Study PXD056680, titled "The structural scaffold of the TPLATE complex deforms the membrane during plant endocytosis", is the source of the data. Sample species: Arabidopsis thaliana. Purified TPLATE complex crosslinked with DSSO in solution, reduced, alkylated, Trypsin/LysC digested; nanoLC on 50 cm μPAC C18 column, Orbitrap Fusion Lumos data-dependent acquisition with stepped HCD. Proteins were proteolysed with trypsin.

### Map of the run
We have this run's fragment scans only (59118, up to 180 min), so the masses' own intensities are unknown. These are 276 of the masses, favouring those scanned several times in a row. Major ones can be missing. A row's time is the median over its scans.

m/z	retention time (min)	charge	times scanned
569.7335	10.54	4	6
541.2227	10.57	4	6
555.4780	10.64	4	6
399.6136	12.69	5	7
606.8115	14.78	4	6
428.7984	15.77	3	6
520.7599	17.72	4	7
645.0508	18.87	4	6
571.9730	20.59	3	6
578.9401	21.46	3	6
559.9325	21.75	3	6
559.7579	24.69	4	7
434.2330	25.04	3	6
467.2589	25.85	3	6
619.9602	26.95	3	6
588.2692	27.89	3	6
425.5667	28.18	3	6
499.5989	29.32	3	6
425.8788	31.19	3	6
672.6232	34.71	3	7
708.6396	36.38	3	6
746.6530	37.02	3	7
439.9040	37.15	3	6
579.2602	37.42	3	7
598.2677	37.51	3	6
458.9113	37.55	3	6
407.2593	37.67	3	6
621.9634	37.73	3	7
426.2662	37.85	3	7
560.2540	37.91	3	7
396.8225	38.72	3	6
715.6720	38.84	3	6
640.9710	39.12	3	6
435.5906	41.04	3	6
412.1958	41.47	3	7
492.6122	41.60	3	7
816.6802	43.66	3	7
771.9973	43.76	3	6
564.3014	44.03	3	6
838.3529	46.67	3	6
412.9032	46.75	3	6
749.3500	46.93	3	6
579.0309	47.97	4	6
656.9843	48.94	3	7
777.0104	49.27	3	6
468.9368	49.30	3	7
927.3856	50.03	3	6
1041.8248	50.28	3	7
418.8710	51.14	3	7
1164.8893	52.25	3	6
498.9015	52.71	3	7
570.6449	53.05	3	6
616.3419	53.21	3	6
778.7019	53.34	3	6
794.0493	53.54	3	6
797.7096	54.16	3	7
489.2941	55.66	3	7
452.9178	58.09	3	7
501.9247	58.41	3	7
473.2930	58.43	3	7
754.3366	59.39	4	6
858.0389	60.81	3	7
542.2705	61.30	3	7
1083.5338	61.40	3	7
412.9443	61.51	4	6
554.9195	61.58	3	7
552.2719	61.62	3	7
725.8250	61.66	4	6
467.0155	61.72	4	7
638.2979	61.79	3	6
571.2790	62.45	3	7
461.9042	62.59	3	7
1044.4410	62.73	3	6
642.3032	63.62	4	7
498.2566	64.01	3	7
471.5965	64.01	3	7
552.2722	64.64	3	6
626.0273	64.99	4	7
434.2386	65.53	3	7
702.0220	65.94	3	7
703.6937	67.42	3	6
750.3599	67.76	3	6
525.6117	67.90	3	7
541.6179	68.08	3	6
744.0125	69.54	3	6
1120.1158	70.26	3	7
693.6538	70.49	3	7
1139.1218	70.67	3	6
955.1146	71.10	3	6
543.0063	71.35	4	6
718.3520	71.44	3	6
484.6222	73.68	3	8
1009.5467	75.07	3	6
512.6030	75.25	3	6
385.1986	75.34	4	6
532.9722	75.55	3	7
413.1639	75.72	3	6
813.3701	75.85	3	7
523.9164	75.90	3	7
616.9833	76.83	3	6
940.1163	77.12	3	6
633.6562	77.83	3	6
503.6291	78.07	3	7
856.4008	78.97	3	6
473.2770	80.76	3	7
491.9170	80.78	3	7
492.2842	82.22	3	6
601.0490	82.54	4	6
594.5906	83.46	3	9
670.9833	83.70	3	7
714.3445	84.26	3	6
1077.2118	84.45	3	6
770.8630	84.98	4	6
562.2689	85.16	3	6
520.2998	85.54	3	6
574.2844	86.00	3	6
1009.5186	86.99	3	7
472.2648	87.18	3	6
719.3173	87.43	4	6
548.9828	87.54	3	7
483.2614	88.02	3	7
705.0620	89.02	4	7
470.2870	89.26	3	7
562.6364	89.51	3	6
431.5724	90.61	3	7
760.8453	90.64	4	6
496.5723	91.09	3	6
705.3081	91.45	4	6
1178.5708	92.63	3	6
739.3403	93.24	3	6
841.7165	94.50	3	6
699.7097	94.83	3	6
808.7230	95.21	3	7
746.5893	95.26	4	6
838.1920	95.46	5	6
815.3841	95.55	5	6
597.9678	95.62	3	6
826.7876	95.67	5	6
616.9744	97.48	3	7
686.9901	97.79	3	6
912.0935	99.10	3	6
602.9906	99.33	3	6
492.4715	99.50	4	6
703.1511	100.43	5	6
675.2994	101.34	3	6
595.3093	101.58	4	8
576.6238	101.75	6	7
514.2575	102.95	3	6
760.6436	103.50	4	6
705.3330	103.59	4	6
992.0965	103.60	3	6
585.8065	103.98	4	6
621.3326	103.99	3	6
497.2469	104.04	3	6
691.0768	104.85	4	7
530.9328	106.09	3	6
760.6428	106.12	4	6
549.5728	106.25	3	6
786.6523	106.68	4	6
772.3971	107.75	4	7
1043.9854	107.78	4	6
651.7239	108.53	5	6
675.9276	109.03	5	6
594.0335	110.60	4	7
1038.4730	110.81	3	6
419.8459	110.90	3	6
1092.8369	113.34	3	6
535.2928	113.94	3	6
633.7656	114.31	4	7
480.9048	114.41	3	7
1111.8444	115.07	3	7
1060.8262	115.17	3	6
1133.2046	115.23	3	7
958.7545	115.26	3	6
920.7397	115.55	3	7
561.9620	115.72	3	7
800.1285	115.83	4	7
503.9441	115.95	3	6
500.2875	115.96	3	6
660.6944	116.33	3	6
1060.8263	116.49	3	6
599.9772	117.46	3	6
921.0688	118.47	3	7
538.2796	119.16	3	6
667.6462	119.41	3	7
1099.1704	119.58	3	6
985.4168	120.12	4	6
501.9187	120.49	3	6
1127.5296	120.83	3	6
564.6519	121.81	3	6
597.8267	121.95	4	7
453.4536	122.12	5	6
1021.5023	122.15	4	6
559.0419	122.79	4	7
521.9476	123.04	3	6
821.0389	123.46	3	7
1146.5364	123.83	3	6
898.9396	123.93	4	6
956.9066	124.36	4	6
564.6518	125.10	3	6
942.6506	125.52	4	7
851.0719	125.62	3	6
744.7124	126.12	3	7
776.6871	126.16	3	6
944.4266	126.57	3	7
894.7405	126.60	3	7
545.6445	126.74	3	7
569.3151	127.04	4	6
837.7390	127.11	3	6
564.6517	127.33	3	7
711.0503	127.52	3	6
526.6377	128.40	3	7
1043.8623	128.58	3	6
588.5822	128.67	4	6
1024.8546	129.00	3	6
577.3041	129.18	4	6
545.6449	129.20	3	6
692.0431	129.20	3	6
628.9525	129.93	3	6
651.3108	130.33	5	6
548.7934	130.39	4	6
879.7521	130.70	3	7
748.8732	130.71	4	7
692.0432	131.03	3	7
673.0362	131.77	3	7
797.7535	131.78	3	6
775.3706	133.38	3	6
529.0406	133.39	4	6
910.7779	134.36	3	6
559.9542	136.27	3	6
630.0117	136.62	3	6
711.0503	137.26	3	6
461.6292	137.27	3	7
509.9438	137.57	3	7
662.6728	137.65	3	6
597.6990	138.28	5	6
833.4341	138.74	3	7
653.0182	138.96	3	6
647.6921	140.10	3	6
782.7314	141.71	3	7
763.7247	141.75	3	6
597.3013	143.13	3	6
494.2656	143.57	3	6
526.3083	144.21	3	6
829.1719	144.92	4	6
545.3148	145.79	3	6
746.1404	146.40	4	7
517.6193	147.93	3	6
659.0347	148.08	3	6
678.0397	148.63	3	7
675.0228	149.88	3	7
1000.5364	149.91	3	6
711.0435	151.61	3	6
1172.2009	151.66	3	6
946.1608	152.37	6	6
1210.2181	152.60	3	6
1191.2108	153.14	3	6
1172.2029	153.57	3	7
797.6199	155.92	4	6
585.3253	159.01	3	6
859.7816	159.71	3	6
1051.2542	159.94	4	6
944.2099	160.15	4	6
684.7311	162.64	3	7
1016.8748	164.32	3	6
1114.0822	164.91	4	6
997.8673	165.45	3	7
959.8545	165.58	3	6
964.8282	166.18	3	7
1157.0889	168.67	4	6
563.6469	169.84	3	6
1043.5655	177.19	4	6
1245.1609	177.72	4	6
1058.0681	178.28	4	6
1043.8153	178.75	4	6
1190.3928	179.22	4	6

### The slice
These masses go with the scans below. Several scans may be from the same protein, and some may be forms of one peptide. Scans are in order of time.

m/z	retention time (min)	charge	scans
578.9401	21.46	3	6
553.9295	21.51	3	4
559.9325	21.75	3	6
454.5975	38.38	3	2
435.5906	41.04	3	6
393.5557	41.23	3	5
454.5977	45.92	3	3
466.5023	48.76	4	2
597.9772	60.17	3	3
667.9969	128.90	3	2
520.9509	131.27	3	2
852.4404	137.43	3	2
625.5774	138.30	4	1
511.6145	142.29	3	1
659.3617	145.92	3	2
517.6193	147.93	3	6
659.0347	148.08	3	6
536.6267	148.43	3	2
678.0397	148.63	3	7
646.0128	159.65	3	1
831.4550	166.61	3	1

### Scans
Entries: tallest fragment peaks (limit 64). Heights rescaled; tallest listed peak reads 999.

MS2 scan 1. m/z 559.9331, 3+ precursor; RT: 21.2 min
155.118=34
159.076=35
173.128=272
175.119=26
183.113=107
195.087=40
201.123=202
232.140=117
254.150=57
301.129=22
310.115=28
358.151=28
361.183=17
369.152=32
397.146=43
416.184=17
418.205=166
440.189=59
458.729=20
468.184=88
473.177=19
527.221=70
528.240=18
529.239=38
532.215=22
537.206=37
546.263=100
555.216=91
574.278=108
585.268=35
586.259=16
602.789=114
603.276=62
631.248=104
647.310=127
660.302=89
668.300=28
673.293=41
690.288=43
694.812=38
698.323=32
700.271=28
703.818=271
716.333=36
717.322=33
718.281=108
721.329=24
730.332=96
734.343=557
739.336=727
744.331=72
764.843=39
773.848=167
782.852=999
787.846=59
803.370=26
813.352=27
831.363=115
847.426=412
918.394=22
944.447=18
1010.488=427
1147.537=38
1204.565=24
Sequence: LSASDGHYISTQGEGR
Est. probability: 0.99
From: Transducin/WD40 repeat-like superfamily protein (AN1_LOCUS15418, A0A654FHP1)
Fragment annotation: 159.076 internal-SA | 173.128 a(2) | 175.119 y(1) | 183.113 b(2)-H2O | 195.087 internal-GH | 201.123 b(2) | 232.140 y(2) | 254.150 b(3)-H2O | 301.129 internal-HY | 310.115 internal-DGH | 358.151 internal-GHY | 361.183 y(3) | 397.146 internal-SDGH | 416.184 b(8)++ | 418.205 y(4) | 473.177 internal-DGHY | 529.239 y(5)-NH3 | 546.263 y(5) | 574.278 y(10)++ | 602.789 y(11)++ | 647.310 y(6) | 660.302 y(12)++ | 668.300 b(7) | 694.812 y(13)-H2O++ | 703.818 y(13)++ | 716.333 y(7)-H2O | 717.322 y(7)-NH3 | 730.332 y(14)-H2O++ | 734.343 y(7) | 739.336 y(14)++ | 773.848 y(15)-H2O++ | 782.852 y(15)++ | 803.370 a(8) | 813.352 b(8)-H2O | 831.363 b(8) | 847.426 y(8) | 944.447 b(9) | 1010.488 y(9) | 1204.565 y(11)

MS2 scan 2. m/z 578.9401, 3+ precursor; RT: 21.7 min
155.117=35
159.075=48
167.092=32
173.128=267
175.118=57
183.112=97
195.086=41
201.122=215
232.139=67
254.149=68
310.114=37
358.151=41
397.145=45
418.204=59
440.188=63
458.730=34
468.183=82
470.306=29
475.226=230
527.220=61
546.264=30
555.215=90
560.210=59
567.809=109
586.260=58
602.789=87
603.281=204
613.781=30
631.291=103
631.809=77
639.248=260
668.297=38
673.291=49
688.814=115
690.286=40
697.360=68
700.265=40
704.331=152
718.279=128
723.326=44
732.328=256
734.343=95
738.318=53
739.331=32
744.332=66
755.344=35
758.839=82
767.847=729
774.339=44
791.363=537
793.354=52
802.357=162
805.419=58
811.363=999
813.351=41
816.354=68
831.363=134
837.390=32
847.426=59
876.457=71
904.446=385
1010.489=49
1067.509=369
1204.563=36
Compared with scan 1, this peptide measures about 57.02 Da heavier. The peaks in common include scan 1's b(2), b(7), b(8), y(1) and y(2). Shifted by that mass: that scan's y(3) to 418.204, y(4) to 475.226, y(5) to 603.281, y(6) to 704.331, y(7) to 791.363.
Sequence: LSASDGHYISTQGE[+57.0215]GR
Est. probability: 0.90
From: Transducin/WD40 repeat-like superfamily protein (AN1_LOCUS15418, A0A654FHP1)
Fragment annotation: 159.075 internal-SA | 167.092 internal-GH-CO | 173.128 a(2) | 175.118 y(1) | 183.112 b(2)-H2O | 195.086 internal-GH | 201.122 b(2) | 232.139 y(2) | 254.149 b(3)-H2O | 310.114 internal-DGH | 358.151 internal-GHY | 397.145 internal-SDGH | 418.204 y(3) | 475.226 y(4) | 586.260 y(5)-NH3 | 602.789 y(10)++ | 603.281 y(5) | 631.291 y(11)++ | 668.297 b(7) | 688.814 y(12)++ | 704.331 y(6) | 723.326 y(13)-H2O++ | 732.328 y(13)++ | 758.839 y(14)-H2O++ | 767.847 y(14)++ | 774.339 y(7)-NH3 | 791.363 y(7) | 802.357 y(15)-H2O++ | 811.363 y(15)++ | 813.351 b(8)-H2O | 831.363 b(8) | 904.446 y(8) | 1067.509 y(9) | 1204.563 y(10)

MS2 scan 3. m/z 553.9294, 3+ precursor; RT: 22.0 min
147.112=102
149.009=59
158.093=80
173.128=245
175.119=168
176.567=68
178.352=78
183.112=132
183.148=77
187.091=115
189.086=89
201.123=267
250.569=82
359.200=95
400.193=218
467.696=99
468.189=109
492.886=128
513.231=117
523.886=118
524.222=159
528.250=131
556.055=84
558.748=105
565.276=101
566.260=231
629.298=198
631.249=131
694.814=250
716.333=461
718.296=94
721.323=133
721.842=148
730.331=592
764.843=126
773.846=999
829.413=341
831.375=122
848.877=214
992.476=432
Relative to scan 1, this peptide measures about 18.01 Da lighter. Shared peaks include that scan's b(2) and y(1). Moved by the same mass: that scan's y(4) to 400.193, y(5) to 528.250, y(6) to 629.298, y(7) to 716.333, y(8) to 829.413.
Sequence: LSASDGHYISTQGE[-18.0106]GR
Est. probability: 0.85
From: Transducin/WD40 repeat-like superfamily protein (AN1_LOCUS15418, A0A654FHP1)
Fragment annotation: 158.093 y(1)-NH3 | 173.128 a(2) | 175.119 y(1) | 183.112 b(2)-H2O | 189.086 internal-ST | 201.123 b(2) | 400.193 y(4) | 513.231 b(6)-H2O | 528.250 y(5) | 565.276 y(10)++ | 629.298 y(6) | 694.814 y(13)++ | 716.333 y(7) | 721.323 y(14)-H2O++ | 730.331 y(14)++ | 764.843 y(15)-H2O++ | 773.846 y(15)++ | 829.413 y(8) | 992.476 y(9)

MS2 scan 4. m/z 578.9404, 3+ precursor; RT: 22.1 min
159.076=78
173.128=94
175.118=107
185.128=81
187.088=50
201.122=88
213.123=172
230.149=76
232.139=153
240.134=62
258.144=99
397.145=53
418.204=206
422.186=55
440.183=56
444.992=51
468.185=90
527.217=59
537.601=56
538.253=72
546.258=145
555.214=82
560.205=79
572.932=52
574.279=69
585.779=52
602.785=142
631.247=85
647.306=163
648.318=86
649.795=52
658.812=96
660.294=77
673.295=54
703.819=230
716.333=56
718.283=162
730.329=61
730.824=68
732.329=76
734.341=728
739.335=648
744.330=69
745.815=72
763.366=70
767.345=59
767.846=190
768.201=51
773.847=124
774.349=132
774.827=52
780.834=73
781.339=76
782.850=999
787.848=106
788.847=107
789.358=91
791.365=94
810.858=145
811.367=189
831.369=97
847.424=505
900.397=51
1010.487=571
Against scan 1, the neutral mass is about 57.02 Da heavier. The peaks in common include scan 1's y(8), y(9), y(10)++, y(11)++, y(12)++, y(13)++, y(14)++ and y(15)++. Moved by the same mass: scan 1's b(2) to 258.144.
Sequence: [+57.0215]-LSASDGHYISTQGEGR
Est. probability: 0.75
From: Transducin/WD40 repeat-like superfamily protein (AN1_LOCUS15418, A0A654FHP1), if the peptide is right
Fragment annotation: 159.076 internal-SA | 173.128 internal-IS-CO | 175.118 y(1) | 201.122 internal-IS | 230.149 a(2) | 232.139 y(2) | 240.134 b(2)-H2O | 258.144 b(2) | 397.145 internal-SDGH | 418.204 y(4) | 546.258 y(5) | 572.932 prec-H2O+++ | 574.279 y(10)++ | 602.785 y(11)++ | 647.306 y(6) | 660.294 y(12)++ | 703.819 y(13)++ | 716.333 y(7)-H2O | 730.329 y(14)-H2O++ | 730.824 y(14)-NH3++ | 734.341 y(7) | 739.335 y(14)++ | 773.847 y(15)-H2O++ | 774.349 y(15)-NH3++ | 782.850 y(15)++ | 847.424 y(8) | 1010.487 y(9)

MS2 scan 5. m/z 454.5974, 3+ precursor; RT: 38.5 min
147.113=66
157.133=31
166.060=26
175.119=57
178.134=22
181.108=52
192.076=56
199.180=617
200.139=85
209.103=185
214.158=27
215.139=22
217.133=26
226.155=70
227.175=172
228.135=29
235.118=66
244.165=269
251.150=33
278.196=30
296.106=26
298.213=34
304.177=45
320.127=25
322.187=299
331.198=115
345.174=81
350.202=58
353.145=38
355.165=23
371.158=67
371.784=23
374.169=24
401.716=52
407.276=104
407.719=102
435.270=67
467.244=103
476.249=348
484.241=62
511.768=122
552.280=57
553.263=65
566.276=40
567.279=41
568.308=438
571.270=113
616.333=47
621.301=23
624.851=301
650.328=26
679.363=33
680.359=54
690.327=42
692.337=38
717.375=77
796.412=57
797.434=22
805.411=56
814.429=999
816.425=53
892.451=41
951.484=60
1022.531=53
Sequence: LLLAHPTD[+57.0215]ISPK
Est. probability: 0.75
From: Transducin/WD40 repeat-like superfamily protein (AN1_LOCUS15418, A0A654FHP1), if the peptide is right
Fragment annotation: 147.113 y(1) | 181.108 internal-AH-CO | 199.180 a(2) | 209.103 internal-AH | 226.155 y(2)-H2O | 227.175 b(2) | 235.118 internal-HP | 244.165 y(2) | 298.213 internal-LLA | 322.187 internal-LAH | 331.198 y(3) | 353.145 internal-PTD[+57.0215]-H2O | 371.158 internal-PTD[+57.0215] | 407.719 y(7)++ | 435.270 internal-LLAH | 467.244 y(8)-H2O++ | 476.249 y(8)++ | 484.241 internal-PTD[+57.0215]I | 511.768 y(9)++ | 568.308 y(10)++ | 571.270 internal-PTD[+57.0215]IS | 616.333 y(5) | 624.851 y(11)++ | 717.375 y(6) | 796.412 y(7)-H2O | 814.429 y(7) | 951.484 y(8) | 1022.531 y(9)

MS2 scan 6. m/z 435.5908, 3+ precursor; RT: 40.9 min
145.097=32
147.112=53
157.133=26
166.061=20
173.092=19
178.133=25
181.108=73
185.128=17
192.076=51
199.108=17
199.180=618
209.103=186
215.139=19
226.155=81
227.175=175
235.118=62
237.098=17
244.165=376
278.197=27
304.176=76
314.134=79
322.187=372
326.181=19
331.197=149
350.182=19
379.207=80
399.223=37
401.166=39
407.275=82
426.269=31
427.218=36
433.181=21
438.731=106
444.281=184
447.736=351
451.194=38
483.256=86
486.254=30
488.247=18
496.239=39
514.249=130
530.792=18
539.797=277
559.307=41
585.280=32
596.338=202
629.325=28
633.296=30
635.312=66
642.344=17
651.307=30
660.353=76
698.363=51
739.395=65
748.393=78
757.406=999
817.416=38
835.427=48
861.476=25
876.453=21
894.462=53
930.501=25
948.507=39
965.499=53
Sequence: LLLAHPTDISPK
Est. probability: 0.99
From: Transducin/WD40 repeat-like superfamily protein (AN1_LOCUS15418, A0A654FHP1)
Fragment annotation: 147.112 y(1) | 157.133 internal-LA-CO | 181.108 internal-AH-CO | 185.128 internal-LA | 199.108 internal-PT | 199.180 a(2) | 209.103 internal-AH | 226.155 y(2)-H2O | 227.175 b(2) | 235.118 internal-HP | 244.165 y(2) | 314.134 internal-PTD | 322.187 internal-LAH | 331.197 y(3) | 379.207 y(7)++ | 426.269 y(4)-H2O | 427.218 internal-PTDI | 438.731 y(8)-H2O++ | 444.281 y(4) | 447.736 y(8)++ | 451.194 internal-HPTD | 483.256 y(9)++ | 514.249 internal-PTDIS | 530.792 y(10)-H2O++ | 539.797 y(10)++ | 559.307 y(5) | 596.338 y(11)++ | 642.344 y(6)-H2O | 660.353 y(6) | 739.395 y(7)-H2O | 757.406 y(7) | 861.476 b(8) | 876.453 y(8)-H2O | 894.462 y(8) | 965.499 y(9)

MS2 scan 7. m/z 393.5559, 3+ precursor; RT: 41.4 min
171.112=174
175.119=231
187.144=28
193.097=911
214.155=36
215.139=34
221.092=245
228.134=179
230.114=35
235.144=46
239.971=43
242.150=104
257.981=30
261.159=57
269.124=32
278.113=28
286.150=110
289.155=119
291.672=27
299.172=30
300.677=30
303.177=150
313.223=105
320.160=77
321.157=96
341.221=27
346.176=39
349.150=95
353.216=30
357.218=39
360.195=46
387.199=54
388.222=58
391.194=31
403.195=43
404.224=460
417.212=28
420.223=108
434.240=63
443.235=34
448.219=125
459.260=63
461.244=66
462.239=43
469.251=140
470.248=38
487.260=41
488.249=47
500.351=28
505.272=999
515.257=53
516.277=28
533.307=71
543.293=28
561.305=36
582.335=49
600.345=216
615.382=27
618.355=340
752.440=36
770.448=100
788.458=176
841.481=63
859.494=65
Sequence: GYVAGILTTQR
Est. probability: 0.99
From: Transducin/WD40 repeat-like superfamily protein (AN1_LOCUS15418, A0A654FHP1)
Fragment annotation: 171.112 internal-VA | 175.119 y(1) | 187.144 internal-LT-CO | 193.097 a(2) | 215.139 internal-LT | 221.092 b(2) | 228.134 internal-VAG | 230.114 internal-TQ | 242.150 internal-AGI | 286.150 y(2)-NH3 | 300.677 y(5)-H2O++ | 303.177 y(2) | 320.160 b(3) | 357.218 y(6)-H2O++ | 387.199 y(3)-NH3 | 391.194 b(4) | 404.224 y(3) | 420.223 a(5) | 448.219 b(5) | 487.260 y(4)-H2O | 488.249 y(4)-NH3 | 505.272 y(4) | 533.307 a(6) | 543.293 b(6)-H2O | 561.305 b(6) | 600.345 y(5)-H2O | 618.355 y(5) | 770.448 y(7)-H2O | 788.458 y(7) | 841.481 y(8)-H2O | 859.494 y(8)

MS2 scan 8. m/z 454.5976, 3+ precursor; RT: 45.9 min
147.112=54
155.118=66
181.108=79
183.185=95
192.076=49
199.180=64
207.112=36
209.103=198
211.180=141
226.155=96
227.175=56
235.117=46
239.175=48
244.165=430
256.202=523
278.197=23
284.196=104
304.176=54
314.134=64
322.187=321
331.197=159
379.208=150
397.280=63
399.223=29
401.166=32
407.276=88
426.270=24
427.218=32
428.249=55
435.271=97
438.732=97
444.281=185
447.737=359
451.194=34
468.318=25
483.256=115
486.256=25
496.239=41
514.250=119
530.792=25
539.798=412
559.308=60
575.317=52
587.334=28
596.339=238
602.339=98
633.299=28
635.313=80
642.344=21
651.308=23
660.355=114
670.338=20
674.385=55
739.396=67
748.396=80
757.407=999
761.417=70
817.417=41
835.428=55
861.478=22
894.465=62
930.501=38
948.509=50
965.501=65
Compared with scan 6, the neutral mass is about 57.02 Da heavier. The peaks in common include that scan's y(7), y(7)++, y(8), y(8)++, y(9), y(9)++, y(10)++ and y(11)++. Shifted by that mass: that scan's b(2) to 284.196.
Sequence: [+57.0215]-LLLAHPTDISPK
Est. probability: 0.90
From: Transducin/WD40 repeat-like superfamily protein (AN1_LOCUS15418, A0A654FHP1)
Fragment annotation: 147.112 y(1) | 181.108 internal-AH-CO | 199.180 internal-LL-CO | 209.103 internal-AH | 226.155 y(2)-H2O | 227.175 internal-LL | 235.117 internal-HP | 244.165 y(2) | 256.202 a(2) | 284.196 b(2) | 314.134 internal-PTD | 322.187 internal-LAH | 331.197 y(3) | 379.208 y(7)++ | 397.280 b(3) | 426.270 y(4)-H2O | 427.218 internal-PTDI | 435.271 internal-LLAH | 438.732 y(8)-H2O++ | 444.281 y(4) | 447.737 y(8)++ | 451.194 internal-HPTD | 468.318 b(4) | 483.256 y(9)++ | 514.250 internal-PTDIS | 530.792 y(10)-H2O++ | 539.798 y(10)++ | 559.308 y(5) | 587.334 y(11)-H2O++ | 596.339 y(11)++ | 642.344 y(6)-H2O | 660.355 y(6) | 739.396 y(7)-H2O | 757.407 y(7) | 894.465 y(8) | 965.501 y(9)

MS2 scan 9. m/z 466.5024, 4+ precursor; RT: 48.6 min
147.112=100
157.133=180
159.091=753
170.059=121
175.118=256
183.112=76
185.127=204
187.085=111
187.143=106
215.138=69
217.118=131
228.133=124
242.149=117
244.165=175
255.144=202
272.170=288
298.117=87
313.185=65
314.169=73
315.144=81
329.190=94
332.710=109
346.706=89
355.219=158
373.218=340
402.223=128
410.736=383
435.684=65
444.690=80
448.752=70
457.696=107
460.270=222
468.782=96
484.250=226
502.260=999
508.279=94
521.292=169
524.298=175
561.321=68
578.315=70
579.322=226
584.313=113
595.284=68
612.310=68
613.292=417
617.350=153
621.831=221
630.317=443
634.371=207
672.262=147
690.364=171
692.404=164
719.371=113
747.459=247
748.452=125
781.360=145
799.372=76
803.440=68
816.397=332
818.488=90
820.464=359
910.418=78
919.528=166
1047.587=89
Sequence: KHEIALQVQWQETPR
Est. probability: 0.99
From: Transducin/WD40 repeat-like superfamily protein (AN1_LOCUS15418, A0A654FHP1)
Fragment annotation: 157.133 internal-IA-CO | 159.091 imm(W) | 175.118 y(1) | 185.127 internal-IA | 228.133 internal-QV | 242.149 internal-LQ | 255.144 y(2)-NH3 | 272.170 y(2) | 313.185 internal-ALQ | 314.169 internal-EIA | 315.144 internal-QW | 346.706 b(6)++ | 373.218 y(3) | 402.223 b(7)-NH3++ | 410.736 b(7)++ | 460.270 b(8)++ | 484.250 y(4)-H2O | 502.260 y(4) | 508.279 b(4) | 524.298 b(9)++ | 579.322 b(5) | 612.310 y(5)-H2O | 613.292 y(5)-NH3 | 630.317 y(5) | 692.404 b(6) | 799.372 y(6)-NH3 | 803.440 b(7)-NH3 | 816.397 y(6) | 820.464 b(7) | 919.528 b(8) | 1047.587 b(9)

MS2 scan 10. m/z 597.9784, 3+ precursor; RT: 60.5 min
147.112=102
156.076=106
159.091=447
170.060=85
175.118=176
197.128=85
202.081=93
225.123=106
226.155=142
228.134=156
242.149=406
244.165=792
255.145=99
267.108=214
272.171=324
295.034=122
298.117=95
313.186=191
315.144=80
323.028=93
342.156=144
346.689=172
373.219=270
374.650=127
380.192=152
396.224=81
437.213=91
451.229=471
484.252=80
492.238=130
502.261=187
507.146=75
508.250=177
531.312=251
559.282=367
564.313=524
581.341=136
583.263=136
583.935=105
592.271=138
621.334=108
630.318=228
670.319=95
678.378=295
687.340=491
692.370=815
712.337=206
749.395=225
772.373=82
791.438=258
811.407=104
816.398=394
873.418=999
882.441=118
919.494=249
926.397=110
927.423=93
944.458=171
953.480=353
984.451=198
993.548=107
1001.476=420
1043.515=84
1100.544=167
Against scan 9, the neutral mass is about 71.07 Da lighter. The peaks in common include scan 9's y(1), y(2) and y(3).
Sequence: HEIALQVQWQE[+57.0215]TPR
Est. probability: 0.70
From: Transducin/WD40 repeat-like superfamily protein (AN1_LOCUS15418, A0A654FHP1), if the peptide is right
Fragment annotation: 159.091 imm(W) | 175.118 y(1) | 228.134 internal-QV | 242.149 internal-LQ | 255.145 y(2)-NH3 | 267.108 b(2) | 272.171 y(2) | 313.186 internal-ALQ | 315.144 internal-QW | 346.689 b(6)++ | 373.219 y(3) | 380.192 b(3) | 396.224 b(7)++ | 437.213 y(6)++ | 451.229 b(4) | 492.238 y(7)-H2O++ | 559.282 y(4) | 564.313 b(5) | 670.319 y(5)-NH3 | 687.340 y(5) | 692.370 b(6) | 791.438 b(7) | 873.418 y(6) | 919.494 b(8) | 984.451 y(7)-NH3 | 1001.476 y(7) | 1100.544 y(8)

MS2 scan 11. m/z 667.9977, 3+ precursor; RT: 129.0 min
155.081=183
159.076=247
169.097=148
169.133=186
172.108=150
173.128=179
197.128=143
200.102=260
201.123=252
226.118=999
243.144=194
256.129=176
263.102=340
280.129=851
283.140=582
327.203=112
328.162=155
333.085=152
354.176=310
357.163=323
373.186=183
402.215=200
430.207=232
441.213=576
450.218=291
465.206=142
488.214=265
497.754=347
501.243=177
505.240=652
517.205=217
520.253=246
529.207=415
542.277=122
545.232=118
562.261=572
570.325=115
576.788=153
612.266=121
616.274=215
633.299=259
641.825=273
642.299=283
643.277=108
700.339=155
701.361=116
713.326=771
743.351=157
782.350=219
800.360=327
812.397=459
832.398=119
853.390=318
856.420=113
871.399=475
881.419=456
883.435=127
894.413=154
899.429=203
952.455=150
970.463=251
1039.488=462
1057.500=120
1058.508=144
Sequence: SAPVC[+57.0215]GDLAVSLAQAGPQFN
Est. probability: 0.99
From: Transducin/WD40 repeat-like superfamily protein (AN1_LOCUS15418, A0A654FHP1)
Fragment annotation: 159.076 b(2) | 226.118 internal-AGP | 256.129 b(3) | 263.102 y(2)-NH3 | 280.129 y(2) | 283.140 internal-GPQ | 328.162 internal-AQAG | 333.085 internal-C[+57.0215]GD | 354.176 internal-QAGP | 373.186 internal-PQF | 430.207 internal-GPQF | 488.214 y(4)-NH3 | 505.240 y(4) | 529.207 internal-PVC[+57.0215]GD | 545.232 y(5)-NH3 | 562.261 y(5) | 616.274 y(6)-NH3 | 633.299 y(6) | 782.350 b(8)-H2O | 800.360 b(8) | 832.398 y(8) | 853.390 b(9)-H2O | 871.399 b(9) | 952.455 b(10)-H2O | 970.463 b(10) | 1039.488 b(11)-H2O | 1057.500 b(11) | 1058.508 b(11) isotope

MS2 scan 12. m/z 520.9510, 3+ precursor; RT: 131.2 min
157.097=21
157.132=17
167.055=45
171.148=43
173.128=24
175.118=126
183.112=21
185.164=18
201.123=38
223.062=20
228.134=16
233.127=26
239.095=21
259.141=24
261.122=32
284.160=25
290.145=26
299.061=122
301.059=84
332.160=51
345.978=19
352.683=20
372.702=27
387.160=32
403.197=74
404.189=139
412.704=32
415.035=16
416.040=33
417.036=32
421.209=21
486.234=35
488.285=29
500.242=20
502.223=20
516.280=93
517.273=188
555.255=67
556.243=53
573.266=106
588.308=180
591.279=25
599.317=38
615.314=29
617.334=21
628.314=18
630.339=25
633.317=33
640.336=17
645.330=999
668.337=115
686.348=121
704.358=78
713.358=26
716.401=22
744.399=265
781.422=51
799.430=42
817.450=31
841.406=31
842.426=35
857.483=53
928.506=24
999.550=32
Sequence: ISTPYAALVGALNDR
Est. probability: 0.99
From: Transducin/WD40 repeat-like superfamily protein (AN1_LOCUS15418, A0A654FHP1)
Fragment annotation: 157.097 internal-VG | 173.128 a(2) | 175.118 y(1) | 183.112 b(2)-H2O | 201.123 b(2) | 228.134 internal-LN | 233.127 internal-PY-CO | 259.141 y(4)++ | 261.122 internal-PY | 284.160 b(3)-H2O | 290.145 y(2) | 332.160 internal-PYA | 372.702 y(7)++ | 387.160 y(3)-NH3 | 403.197 internal-PYAA | 404.189 y(3) | 500.242 y(4)-NH3 | 516.280 internal-PYAAL | 517.273 y(4) | 588.308 y(5) | 615.314 b(6)-H2O | 630.339 y(12)++ | 633.317 b(6) | 645.330 y(6) | 686.348 b(7)-H2O | 704.358 b(7) | 744.399 y(7) | 799.430 b(8)-H2O | 817.450 b(8) | 857.483 y(8) | 999.550 y(10)

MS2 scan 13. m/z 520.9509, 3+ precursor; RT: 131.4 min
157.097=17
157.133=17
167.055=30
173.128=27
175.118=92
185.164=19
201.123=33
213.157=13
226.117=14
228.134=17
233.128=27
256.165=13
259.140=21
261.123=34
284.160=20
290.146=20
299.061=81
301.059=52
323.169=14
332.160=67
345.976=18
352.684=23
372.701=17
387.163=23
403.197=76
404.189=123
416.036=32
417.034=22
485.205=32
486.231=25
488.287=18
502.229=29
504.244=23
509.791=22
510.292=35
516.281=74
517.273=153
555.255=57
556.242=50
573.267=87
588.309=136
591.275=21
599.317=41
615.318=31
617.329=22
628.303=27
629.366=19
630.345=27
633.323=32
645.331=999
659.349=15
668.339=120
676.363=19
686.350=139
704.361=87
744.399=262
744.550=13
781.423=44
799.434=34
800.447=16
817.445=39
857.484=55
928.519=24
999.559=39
Same precursor as scan 12 and at about the same time. Recurring here: scan 12's y(4)++, y(5), y(6), y(7), y(7)++, y(8), y(10) and y(12)++.
Sequence: ISTPYAALVGALNDR
Est. probability: 0.99
From: Transducin/WD40 repeat-like superfamily protein (AN1_LOCUS15418, A0A654FHP1)
Fragment annotation: 157.097 internal-VG | 173.128 a(2) | 175.118 y(1) | 201.123 b(2) | 228.134 internal-LN | 233.128 internal-PY-CO | 256.165 internal-AAL | 259.140 y(4)++ | 261.123 internal-PY | 284.160 b(3)-H2O | 290.146 y(2) | 323.169 y(6)++ | 332.160 internal-PYA | 372.701 y(7)++ | 387.163 y(3)-NH3 | 403.197 internal-PYAA | 404.189 y(3) | 516.281 internal-PYAAL | 517.273 y(4) | 588.309 y(5) | 615.318 b(6)-H2O | 628.303 y(6)-NH3 | 630.345 y(12)++ | 633.323 b(6) | 645.331 y(6) | 676.363 a(7) | 686.350 b(7)-H2O | 704.361 b(7) | 744.399 y(7) | 799.434 b(8)-H2O | 817.445 b(8) | 857.484 y(8) | 928.519 y(9) | 999.559 y(10)

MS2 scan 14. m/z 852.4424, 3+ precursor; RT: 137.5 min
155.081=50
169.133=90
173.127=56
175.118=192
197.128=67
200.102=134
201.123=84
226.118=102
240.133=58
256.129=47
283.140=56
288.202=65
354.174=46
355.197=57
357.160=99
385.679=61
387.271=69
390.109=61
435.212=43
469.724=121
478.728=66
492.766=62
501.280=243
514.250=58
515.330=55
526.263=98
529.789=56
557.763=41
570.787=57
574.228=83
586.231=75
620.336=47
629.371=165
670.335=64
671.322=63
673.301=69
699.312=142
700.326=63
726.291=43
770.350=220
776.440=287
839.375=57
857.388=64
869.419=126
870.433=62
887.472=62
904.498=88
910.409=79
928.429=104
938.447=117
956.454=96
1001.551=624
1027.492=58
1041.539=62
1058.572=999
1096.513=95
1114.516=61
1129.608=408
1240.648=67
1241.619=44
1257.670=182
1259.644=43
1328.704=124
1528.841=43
Sequence: SAPVC[+57.0215]GD[+57.0215]LAVSLAQAGPQFNQVLR
Est. probability: 0.70
From: Transducin/WD40 repeat-like superfamily protein (AN1_LOCUS15418, A0A654FHP1), if the peptide is right
Fragment annotation: 155.081 internal-GP | 169.133 internal-PV-CO | 173.127 internal-SL-CO | 175.118 y(1) | 197.128 internal-PV | 200.102 internal-AQ | 201.123 internal-SL | 226.118 internal-PQ | 256.129 b(3) | 283.140 internal-GPQ | 288.202 y(2) | 354.174 internal-QAGP | 355.197 b(4) | 357.160 internal-PVC[+57.0215] | 387.271 y(3) | 390.109 internal-C[+57.0215]GD[+57.0215] | 492.766 y(8)-NH3++ | 501.280 y(8)++ | 515.330 y(4) | 529.789 y(9)++ | 586.231 internal-PVC[+57.0215]GD[+57.0215] | 629.371 y(5) | 699.312 internal-PVC[+57.0215]GD[+57.0215]L | 726.291 b(7)-H2O | 776.440 y(6) | 839.375 b(8)-H2O | 857.388 b(8) | 887.472 y(7)-NH3 | 904.498 y(7) | 910.409 b(9)-H2O | 1001.551 y(8) | 1027.492 b(10) | 1041.539 y(9)-NH3 | 1058.572 y(9) | 1096.513 b(11)-H2O | 1114.516 b(11) | 1129.608 y(10) | 1240.648 y(11)-NH3 | 1257.670 y(11) | 1328.704 y(12)

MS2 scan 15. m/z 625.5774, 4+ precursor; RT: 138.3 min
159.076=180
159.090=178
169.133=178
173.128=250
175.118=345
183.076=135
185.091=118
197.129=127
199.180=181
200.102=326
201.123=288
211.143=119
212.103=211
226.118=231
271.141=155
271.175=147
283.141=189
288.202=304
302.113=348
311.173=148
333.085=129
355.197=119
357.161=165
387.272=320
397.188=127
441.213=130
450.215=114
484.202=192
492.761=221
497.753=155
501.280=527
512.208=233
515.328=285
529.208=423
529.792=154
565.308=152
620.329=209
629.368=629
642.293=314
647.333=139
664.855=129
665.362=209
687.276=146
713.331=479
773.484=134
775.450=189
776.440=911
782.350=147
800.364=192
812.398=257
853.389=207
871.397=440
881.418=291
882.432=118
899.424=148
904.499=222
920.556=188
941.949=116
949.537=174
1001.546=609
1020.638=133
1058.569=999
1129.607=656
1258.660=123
Sequence: SAPVC[+57.0215]GDLAVSLAQAGPQFNQVLR picked at isotope +1
Est. probability: 0.99
From: Transducin/WD40 repeat-like superfamily protein (AN1_LOCUS15418, A0A654FHP1)
Fragment annotation: 159.076 b(2) | 169.133 internal-PV-CO | 173.128 internal-SL-CO | 175.118 y(1) | 197.129 internal-PV | 200.102 internal-AQ | 201.123 internal-SL | 226.118 internal-PQ | 271.141 internal-AQA | 271.175 y(2)-NH3 | 283.141 internal-GPQ | 288.202 y(2) | 333.085 internal-C[+57.0215]GD | 355.197 b(4) | 357.161 internal-PVC[+57.0215] | 387.272 y(3) | 492.761 y(8)-NH3++ | 501.280 y(8)++ | 515.328 y(4) | 529.208 internal-PVC[+57.0215]GD | 529.792 y(9)++ | 565.308 y(10)++ | 629.368 y(5) | 642.293 internal-PVC[+57.0215]GDL | 664.855 y(12)++ | 665.362 y(12)++ isotope | 687.276 b(7) | 776.440 y(6) | 782.350 b(8)-H2O | 800.364 b(8) | 853.389 b(9)-H2O | 871.397 b(9) | 904.499 y(7) | 1001.546 y(8) | 1058.569 y(9) | 1129.607 y(10)

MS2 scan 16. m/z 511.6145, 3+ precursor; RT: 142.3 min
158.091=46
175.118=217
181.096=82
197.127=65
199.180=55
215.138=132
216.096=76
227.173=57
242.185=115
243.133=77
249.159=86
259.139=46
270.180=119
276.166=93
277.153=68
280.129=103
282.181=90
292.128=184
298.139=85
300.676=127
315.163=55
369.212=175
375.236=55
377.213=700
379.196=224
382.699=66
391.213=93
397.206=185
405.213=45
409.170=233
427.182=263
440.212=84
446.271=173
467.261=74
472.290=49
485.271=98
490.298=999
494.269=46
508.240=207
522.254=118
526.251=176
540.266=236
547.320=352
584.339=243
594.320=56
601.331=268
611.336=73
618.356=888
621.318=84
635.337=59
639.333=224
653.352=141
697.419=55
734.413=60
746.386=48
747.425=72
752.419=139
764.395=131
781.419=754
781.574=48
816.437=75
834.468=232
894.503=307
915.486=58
Sequence: VD[-18.0106]LSEILYQITTR
Est. probability: 0.60
Next best: VDLS[-18.0106]EILYQITTR (0.25)
From: Transducin/WD40 repeat-like superfamily protein (AN1_LOCUS15418, A0A654FHP1), if the peptide is right
Fragment annotation for the leading candidate: 158.091 y(1)-NH3 | 175.118 y(1) | 197.127 internal-IT-H2O | 199.180 internal-IL-CO | 215.138 internal-IT | 227.173 internal-IL | 243.133 internal-EI | 249.159 internal-LY-CO | 259.139 y(2)-NH3 | 276.166 y(2) | 277.153 internal-LY | 280.129 internal-D[-18.0106]LS-H2O | 282.181 a(3) | 292.128 internal-YQ | 298.139 internal-D[-18.0106]LS | 300.676 y(5)-H2O++ | 369.212 a(4) | 377.213 y(3) | 379.196 b(4)-H2O | 382.699 y(6)-NH3++ | 391.213 y(6)++ | 397.206 b(4) | 405.213 internal-LYQ | 427.182 internal-D[-18.0106]LSE | 472.290 y(4)-H2O | 490.298 y(4) | 508.240 b(5)-H2O | 526.251 b(5) | 601.331 y(5)-NH3 | 611.336 a(6) | 618.356 y(5) | 621.318 b(6)-H2O | 639.333 b(6) | 734.413 b(7)-H2O | 752.419 b(7) | 764.395 y(6)-NH3 | 781.419 y(6) | 894.503 y(7) | 915.486 b(8)

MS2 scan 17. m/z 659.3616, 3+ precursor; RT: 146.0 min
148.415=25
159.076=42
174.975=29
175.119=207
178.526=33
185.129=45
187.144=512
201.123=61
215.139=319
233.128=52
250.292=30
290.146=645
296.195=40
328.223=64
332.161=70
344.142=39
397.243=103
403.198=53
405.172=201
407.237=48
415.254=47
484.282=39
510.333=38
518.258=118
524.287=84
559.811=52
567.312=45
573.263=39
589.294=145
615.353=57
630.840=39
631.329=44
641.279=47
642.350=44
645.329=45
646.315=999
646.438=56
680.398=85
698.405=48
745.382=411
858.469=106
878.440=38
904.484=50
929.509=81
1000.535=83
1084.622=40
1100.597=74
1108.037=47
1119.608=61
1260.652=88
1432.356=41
Sequence: TILSISTPYAALVGALN[+0.9840]DR
Est. probability: 0.99
From: Transducin/WD40 repeat-like superfamily protein (AN1_LOCUS15418, A0A654FHP1)
Fragment annotation: 175.119 y(1) | 185.129 internal-AL | 187.144 a(2) | 201.123 internal-LS | 215.139 b(2) | 290.146 y(2) | 328.223 b(3) | 332.161 internal-PYA | 344.142 internal-LN[+0.9840]D | 397.243 b(4)-H2O | 403.198 internal-PYAA | 405.172 y(3) | 415.254 b(4) | 510.333 b(5)-H2O | 518.258 y(4) | 589.294 y(5) | 615.353 internal-PYAALV | 646.315 y(6) | 698.405 b(7)-H2O | 745.382 y(7) | 858.469 y(8) | 929.509 y(9) | 1000.535 y(10) | 1100.597 b(11)-H2O | 1260.652 y(12)

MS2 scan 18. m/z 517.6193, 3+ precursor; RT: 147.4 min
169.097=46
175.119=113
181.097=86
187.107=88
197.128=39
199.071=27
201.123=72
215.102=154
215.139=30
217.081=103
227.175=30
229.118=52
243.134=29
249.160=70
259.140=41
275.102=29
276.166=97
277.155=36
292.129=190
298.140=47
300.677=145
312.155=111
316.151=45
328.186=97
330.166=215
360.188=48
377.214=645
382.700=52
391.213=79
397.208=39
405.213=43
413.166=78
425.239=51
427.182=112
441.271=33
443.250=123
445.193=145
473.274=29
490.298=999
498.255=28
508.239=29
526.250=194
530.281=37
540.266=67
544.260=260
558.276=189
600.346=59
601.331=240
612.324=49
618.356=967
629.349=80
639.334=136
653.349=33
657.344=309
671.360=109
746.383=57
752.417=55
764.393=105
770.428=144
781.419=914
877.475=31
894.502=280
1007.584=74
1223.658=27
Sequence: VDLSEILYQITTR
Est. probability: 0.99
From: Transducin/WD40 repeat-like superfamily protein (AN1_LOCUS15418, A0A654FHP1)
Fragment annotation: 175.119 y(1) | 187.107 a(2) | 197.128 internal-IT-H2O | 199.071 internal-SE-H2O | 201.123 internal-LS | 215.102 b(2) | 215.139 internal-IT | 217.081 internal-SE | 227.175 internal-IL | 229.118 internal-DL | 243.134 internal-EI | 249.160 internal-LY-CO | 259.140 y(2)-NH3 | 276.166 y(2) | 277.155 internal-LY | 292.129 internal-YQ | 298.140 internal-DLS-H2O | 300.677 y(5)-H2O++ | 312.155 internal-LSE-H2O | 316.151 internal-DLS | 328.186 b(3) | 330.166 internal-LSE | 360.188 y(3)-NH3 | 377.214 y(3) | 382.700 y(6)-NH3++ | 391.213 y(6)++ | 397.208 b(4)-H2O | 405.213 internal-LYQ | 443.250 internal-LSEI | 445.193 internal-DLSE | 473.274 y(4)-NH3 | 490.298 y(4) | 526.250 b(5)-H2O | 544.260 b(5) | 600.346 y(5)-H2O | 601.331 y(5)-NH3 | 618.356 y(5) | 629.349 a(6) | 639.334 b(6)-H2O | 657.344 b(6) | 752.417 b(7)-H2O | 764.393 y(6)-NH3 | 770.428 b(7) | 781.419 y(6) | 877.475 y(7)-NH3 | 894.502 y(7) | 1007.584 y(8) | 1223.658 y(10)

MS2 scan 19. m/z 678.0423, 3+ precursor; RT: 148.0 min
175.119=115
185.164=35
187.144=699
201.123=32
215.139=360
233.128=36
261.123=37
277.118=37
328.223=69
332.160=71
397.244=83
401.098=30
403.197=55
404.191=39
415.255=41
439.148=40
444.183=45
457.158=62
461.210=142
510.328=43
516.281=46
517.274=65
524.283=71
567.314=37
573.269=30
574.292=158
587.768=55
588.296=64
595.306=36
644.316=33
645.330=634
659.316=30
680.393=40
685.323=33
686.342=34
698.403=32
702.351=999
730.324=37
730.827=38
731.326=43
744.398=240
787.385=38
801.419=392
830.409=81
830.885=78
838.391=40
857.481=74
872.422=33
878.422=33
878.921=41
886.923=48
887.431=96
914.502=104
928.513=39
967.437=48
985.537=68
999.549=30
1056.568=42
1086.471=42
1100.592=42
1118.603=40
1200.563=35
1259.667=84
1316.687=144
Compared with scan 17, this peptide measures about 56.04 Da heavier. The peaks in common include that scan's b(2), b(3), b(4) and y(1). Shifted by that mass: scan 17's y(3) to 461.210, y(4) to 574.292, y(5) to 645.330, y(6) to 702.351, y(7) to 801.419.
Sequence: TILSISTPYAALVGALND[+57.0215]R
Est. probability: 0.75
From: Transducin/WD40 repeat-like superfamily protein (AN1_LOCUS15418, A0A654FHP1), if the peptide is right
Fragment annotation: 175.119 y(1) | 187.144 a(2) | 201.123 internal-LS | 215.139 b(2) | 233.128 internal-PY-CO | 261.123 internal-PY | 328.223 b(3) | 332.160 internal-PYA | 397.244 b(4)-H2O | 403.197 internal-PYAA | 415.255 b(4) | 444.183 y(3)-NH3 | 461.210 y(3) | 510.328 b(5)-H2O | 516.281 internal-PYAAL | 574.292 y(4) | 645.330 y(5) | 685.323 y(6)-NH3 | 698.403 b(7)-H2O | 702.351 y(6) | 801.419 y(7) | 914.502 y(8) | 985.537 y(9) | 1056.568 y(10) | 1100.592 b(11)-H2O | 1118.603 b(11) | 1316.687 y(12)

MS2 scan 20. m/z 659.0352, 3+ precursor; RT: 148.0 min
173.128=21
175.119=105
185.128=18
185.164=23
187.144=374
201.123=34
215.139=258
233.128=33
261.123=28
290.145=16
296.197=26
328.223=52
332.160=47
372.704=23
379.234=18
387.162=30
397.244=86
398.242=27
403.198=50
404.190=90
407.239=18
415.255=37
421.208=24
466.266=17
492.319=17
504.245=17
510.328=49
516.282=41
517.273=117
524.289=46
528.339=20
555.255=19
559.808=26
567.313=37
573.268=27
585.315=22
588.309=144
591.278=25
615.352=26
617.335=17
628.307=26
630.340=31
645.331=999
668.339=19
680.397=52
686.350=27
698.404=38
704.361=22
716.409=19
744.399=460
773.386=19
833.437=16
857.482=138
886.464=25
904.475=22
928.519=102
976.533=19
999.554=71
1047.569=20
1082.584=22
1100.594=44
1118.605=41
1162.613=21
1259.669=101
Against scan 17, this peptide measures about 0.98 Da lighter. Recurring here: that scan's b(2), b(3), b(4), y(1) and y(2). Shifted by that mass: that scan's y(3) to 404.190, y(4) to 517.273, y(5) to 588.309, y(6) to 645.331, y(7) to 744.399.
Sequence: TILSISTPYAALVGALNDR
Est. probability: 0.99
From: Transducin/WD40 repeat-like superfamily protein (AN1_LOCUS15418, A0A654FHP1)
Fragment annotation: 173.128 internal-LS-CO | 175.119 y(1) | 185.128 internal-AL | 187.144 a(2) | 201.123 internal-LS | 215.139 b(2) | 233.128 internal-PY-CO | 261.123 internal-PY | 290.145 y(2) | 328.223 b(3) | 332.160 internal-PYA | 372.704 y(7)++ | 387.162 y(3)-NH3 | 397.244 b(4)-H2O | 403.198 internal-PYAA | 404.190 y(3) | 415.255 b(4) | 510.328 b(5)-H2O | 516.282 internal-PYAAL | 517.273 y(4) | 528.339 b(5) | 588.309 y(5) | 615.352 internal-PYAALV | 628.307 y(6)-NH3 | 630.340 y(12)++ | 645.331 y(6) | 698.404 b(7)-H2O | 744.399 y(7) | 857.482 y(8) | 928.519 y(9) | 976.533 b(9) | 999.554 y(10) | 1047.569 b(10) | 1100.594 b(11)-H2O | 1118.605 b(11) | 1162.613 y(11) | 1259.669 y(12)

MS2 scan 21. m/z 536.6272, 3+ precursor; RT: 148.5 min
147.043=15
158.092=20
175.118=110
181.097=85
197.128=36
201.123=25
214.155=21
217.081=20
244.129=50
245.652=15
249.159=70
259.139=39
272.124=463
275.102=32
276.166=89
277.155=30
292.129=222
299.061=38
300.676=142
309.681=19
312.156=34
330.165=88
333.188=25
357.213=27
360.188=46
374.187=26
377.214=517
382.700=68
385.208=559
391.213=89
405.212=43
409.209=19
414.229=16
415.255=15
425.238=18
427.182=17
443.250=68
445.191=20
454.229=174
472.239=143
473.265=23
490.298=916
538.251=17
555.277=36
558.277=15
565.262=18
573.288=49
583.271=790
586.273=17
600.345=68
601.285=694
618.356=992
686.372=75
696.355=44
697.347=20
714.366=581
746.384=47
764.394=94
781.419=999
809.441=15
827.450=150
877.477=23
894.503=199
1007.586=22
Against scan 18, the neutral mass is about 57.02 Da heavier. Shared peaks include that scan's y(2), y(3), y(4), y(5), y(6), y(6)++, y(7) and y(8). Moved by the same mass: scan 18's b(2) to 272.124, b(3) to 385.208, b(5) to 601.285, b(6) to 714.366, b(7) to 827.450.
Sequence: [+57.0215]-VDLSEILYQITTR
Est. probability: 0.70
From: Transducin/WD40 repeat-like superfamily protein (AN1_LOCUS15418, A0A654FHP1), if the peptide is right
Fragment annotation: 158.092 y(1)-NH3 | 175.118 y(1) | 201.123 internal-LS | 217.081 internal-SE | 244.129 a(2) | 245.652 y(4)++ | 249.159 internal-LY-CO | 259.139 y(2)-NH3 | 272.124 b(2) | 276.166 y(2) | 277.155 internal-LY | 292.129 internal-YQ | 300.676 y(5)-H2O++ | 309.681 y(5)++ | 312.156 internal-LSE-H2O | 330.165 internal-LSE | 357.213 a(3) | 360.188 y(3)-NH3 | 377.214 y(3) | 382.700 y(6)-NH3++ | 385.208 b(3) | 391.213 y(6)++ | 405.212 internal-LYQ | 443.250 internal-LSEI | 445.191 internal-DLSE | 454.229 b(4)-H2O | 472.239 b(4) | 490.298 y(4) | 573.288 a(5) | 583.271 b(5)-H2O | 600.345 y(5)-H2O | 601.285 b(5) | 618.356 y(5) | 686.372 a(6) | 696.355 b(6)-H2O | 714.366 b(6) | 764.394 y(6)-NH3 | 781.419 y(6) | 809.441 b(7)-H2O | 827.450 b(7) | 877.477 y(7)-NH3 | 894.503 y(7) | 1007.586 y(8)

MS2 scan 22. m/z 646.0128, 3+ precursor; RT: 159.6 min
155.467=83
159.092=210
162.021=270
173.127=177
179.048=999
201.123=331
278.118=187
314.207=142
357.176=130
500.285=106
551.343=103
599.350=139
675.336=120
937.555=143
Sequence: SLLWVGPALLFSTTTAVC[+57.0215]
Est. probability: 0.90
From: Transducin/WD40 repeat-like superfamily protein (AN1_LOCUS15418, A0A654FHP1)
Fragment annotation: 159.092 imm(W) | 173.127 a(2) | 179.048 y(1) | 201.123 b(2) | 278.118 y(2) | 314.207 b(3) | 500.285 b(4) | 599.350 b(5) | 937.555 b(9)

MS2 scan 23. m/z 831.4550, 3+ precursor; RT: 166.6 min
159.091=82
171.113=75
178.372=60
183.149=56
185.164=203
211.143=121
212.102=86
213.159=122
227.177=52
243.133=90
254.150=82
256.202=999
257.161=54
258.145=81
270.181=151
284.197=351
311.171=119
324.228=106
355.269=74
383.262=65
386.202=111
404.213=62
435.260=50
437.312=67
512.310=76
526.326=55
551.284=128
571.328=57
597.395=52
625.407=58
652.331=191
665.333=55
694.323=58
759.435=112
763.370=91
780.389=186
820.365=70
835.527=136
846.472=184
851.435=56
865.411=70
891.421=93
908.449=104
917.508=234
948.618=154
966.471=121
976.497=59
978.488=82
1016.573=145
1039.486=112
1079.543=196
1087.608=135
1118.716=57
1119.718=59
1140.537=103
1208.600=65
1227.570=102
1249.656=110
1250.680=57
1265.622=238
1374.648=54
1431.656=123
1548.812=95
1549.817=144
Sequence: LVGLLEPLLIGFSTMQQTFEQK
Est. probability: 0.99
From: Transducin/WD40 repeat-like superfamily protein (AN1_LOCUS15418, A0A654FHP1)
Fragment annotation: 185.164 a(2) | 213.159 b(2) | 257.161 y(2)-H2O | 258.145 y(2)-NH3 | 270.181 b(3) | 284.197 internal-GLL | 324.228 internal-PLL | 355.269 a(4) | 383.262 b(4) | 386.202 y(3)-H2O | 404.213 y(3) | 437.312 internal-PLLI | 551.284 y(4) | 652.331 y(5) | 763.370 y(6)-NH3 | 780.389 y(6) | 835.527 b(8) | 891.421 y(7)-NH3 | 908.449 y(7) | 948.618 b(9) | 1039.486 y(8) | 1118.716 b(11) | 1119.718 b(11) isotope | 1140.537 y(9) | 1227.570 y(10) | 1374.648 y(11) | 1431.656 y(12)

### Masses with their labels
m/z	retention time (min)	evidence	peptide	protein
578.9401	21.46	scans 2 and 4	LSASDGHYISTQGE[+57.0215]GR	Transducin/WD40 repeat-like superfamily protein (A0A654FHP1)
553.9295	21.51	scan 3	LSASDGHYISTQGE[-18.0106]GR	Transducin/WD40 repeat-like superfamily protein (A0A654FHP1)
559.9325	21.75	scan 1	LSASDGHYISTQGEGR	Transducin/WD40 repeat-like superfamily protein (A0A654FHP1)
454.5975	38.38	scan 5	LLLAHPTD[+57.0215]ISPK (uncertain)	Transducin/WD40 repeat-like superfamily protein (A0A654FHP1), if the peptide is right
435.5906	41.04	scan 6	LLLAHPTDISPK	Transducin/WD40 repeat-like superfamily protein (A0A654FHP1)
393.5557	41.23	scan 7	GYVAGILTTQR	Transducin/WD40 repeat-like superfamily protein (A0A654FHP1)
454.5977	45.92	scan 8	[+57.0215]-LLLAHPTDISPK	Transducin/WD40 repeat-like superfamily protein (A0A654FHP1)
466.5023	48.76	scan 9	KHEIALQVQWQETPR	Transducin/WD40 repeat-like superfamily protein (A0A654FHP1)
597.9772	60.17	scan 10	HEIALQVQWQE[+57.0215]TPR (uncertain)	Transducin/WD40 repeat-like superfamily protein (A0A654FHP1), if the peptide is right
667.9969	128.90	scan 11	SAPVC[+57.0215]GDLAVSLAQAGPQFN	Transducin/WD40 repeat-like superfamily protein (A0A654FHP1)
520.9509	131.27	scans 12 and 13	ISTPYAALVGALNDR	Transducin/WD40 repeat-like superfamily protein (A0A654FHP1)
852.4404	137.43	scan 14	SAPVC[+57.0215]GD[+57.0215]LAVSLAQAGPQFNQVLR (uncertain)	Transducin/WD40 repeat-like superfamily protein (A0A654FHP1), if the peptide is right
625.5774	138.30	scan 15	SAPVC[+57.0215]GDLAVSLAQAGPQFNQVLR picked at isotope +1	Transducin/WD40 repeat-like superfamily protein (A0A654FHP1)
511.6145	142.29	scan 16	VD[-18.0106]LSEILYQITTR (uncertain)	Transducin/WD40 repeat-like superfamily protein (A0A654FHP1), if the peptide is right
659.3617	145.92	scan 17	TILSISTPYAALVGALN[+0.9840]DR	Transducin/WD40 repeat-like superfamily protein (A0A654FHP1)
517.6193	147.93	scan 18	VDLSEILYQITTR	Transducin/WD40 repeat-like superfamily protein (A0A654FHP1)
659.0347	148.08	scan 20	TILSISTPYAALVGALNDR	Transducin/WD40 repeat-like superfamily protein (A0A654FHP1)
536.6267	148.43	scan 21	[+57.0215]-VDLSEILYQITTR (uncertain)	Transducin/WD40 repeat-like superfamily protein (A0A654FHP1), if the peptide is right
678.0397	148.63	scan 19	TILSISTPYAALVGALND[+57.0215]R (uncertain)	Transducin/WD40 repeat-like superfamily protein (A0A654FHP1), if the peptide is right
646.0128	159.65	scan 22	SLLWVGPALLFSTTTAVC[+57.0215]	Transducin/WD40 repeat-like superfamily protein (A0A654FHP1)
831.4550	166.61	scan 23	LVGLLEPLLIGFSTMQQTFEQK	Transducin/WD40 repeat-like superfamily protein (A0A654FHP1)

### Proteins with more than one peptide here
- Scans 1, 2, 3, 6, 7, 8, 9, 11, 12, 13, 15, 17, 18, 20, 22 and 23: 11 peptides of Transducin/WD40 repeat-like superfamily protein (AN1_LOCUS15418, A0A654FHP1). These scans cover residues 655-670, 677-702, 707-724, 734-764, 775-809 and 826-849 of its 1584 residues. Scans 4, 5, 10, 14, 16, 19 and 21 may belong here too.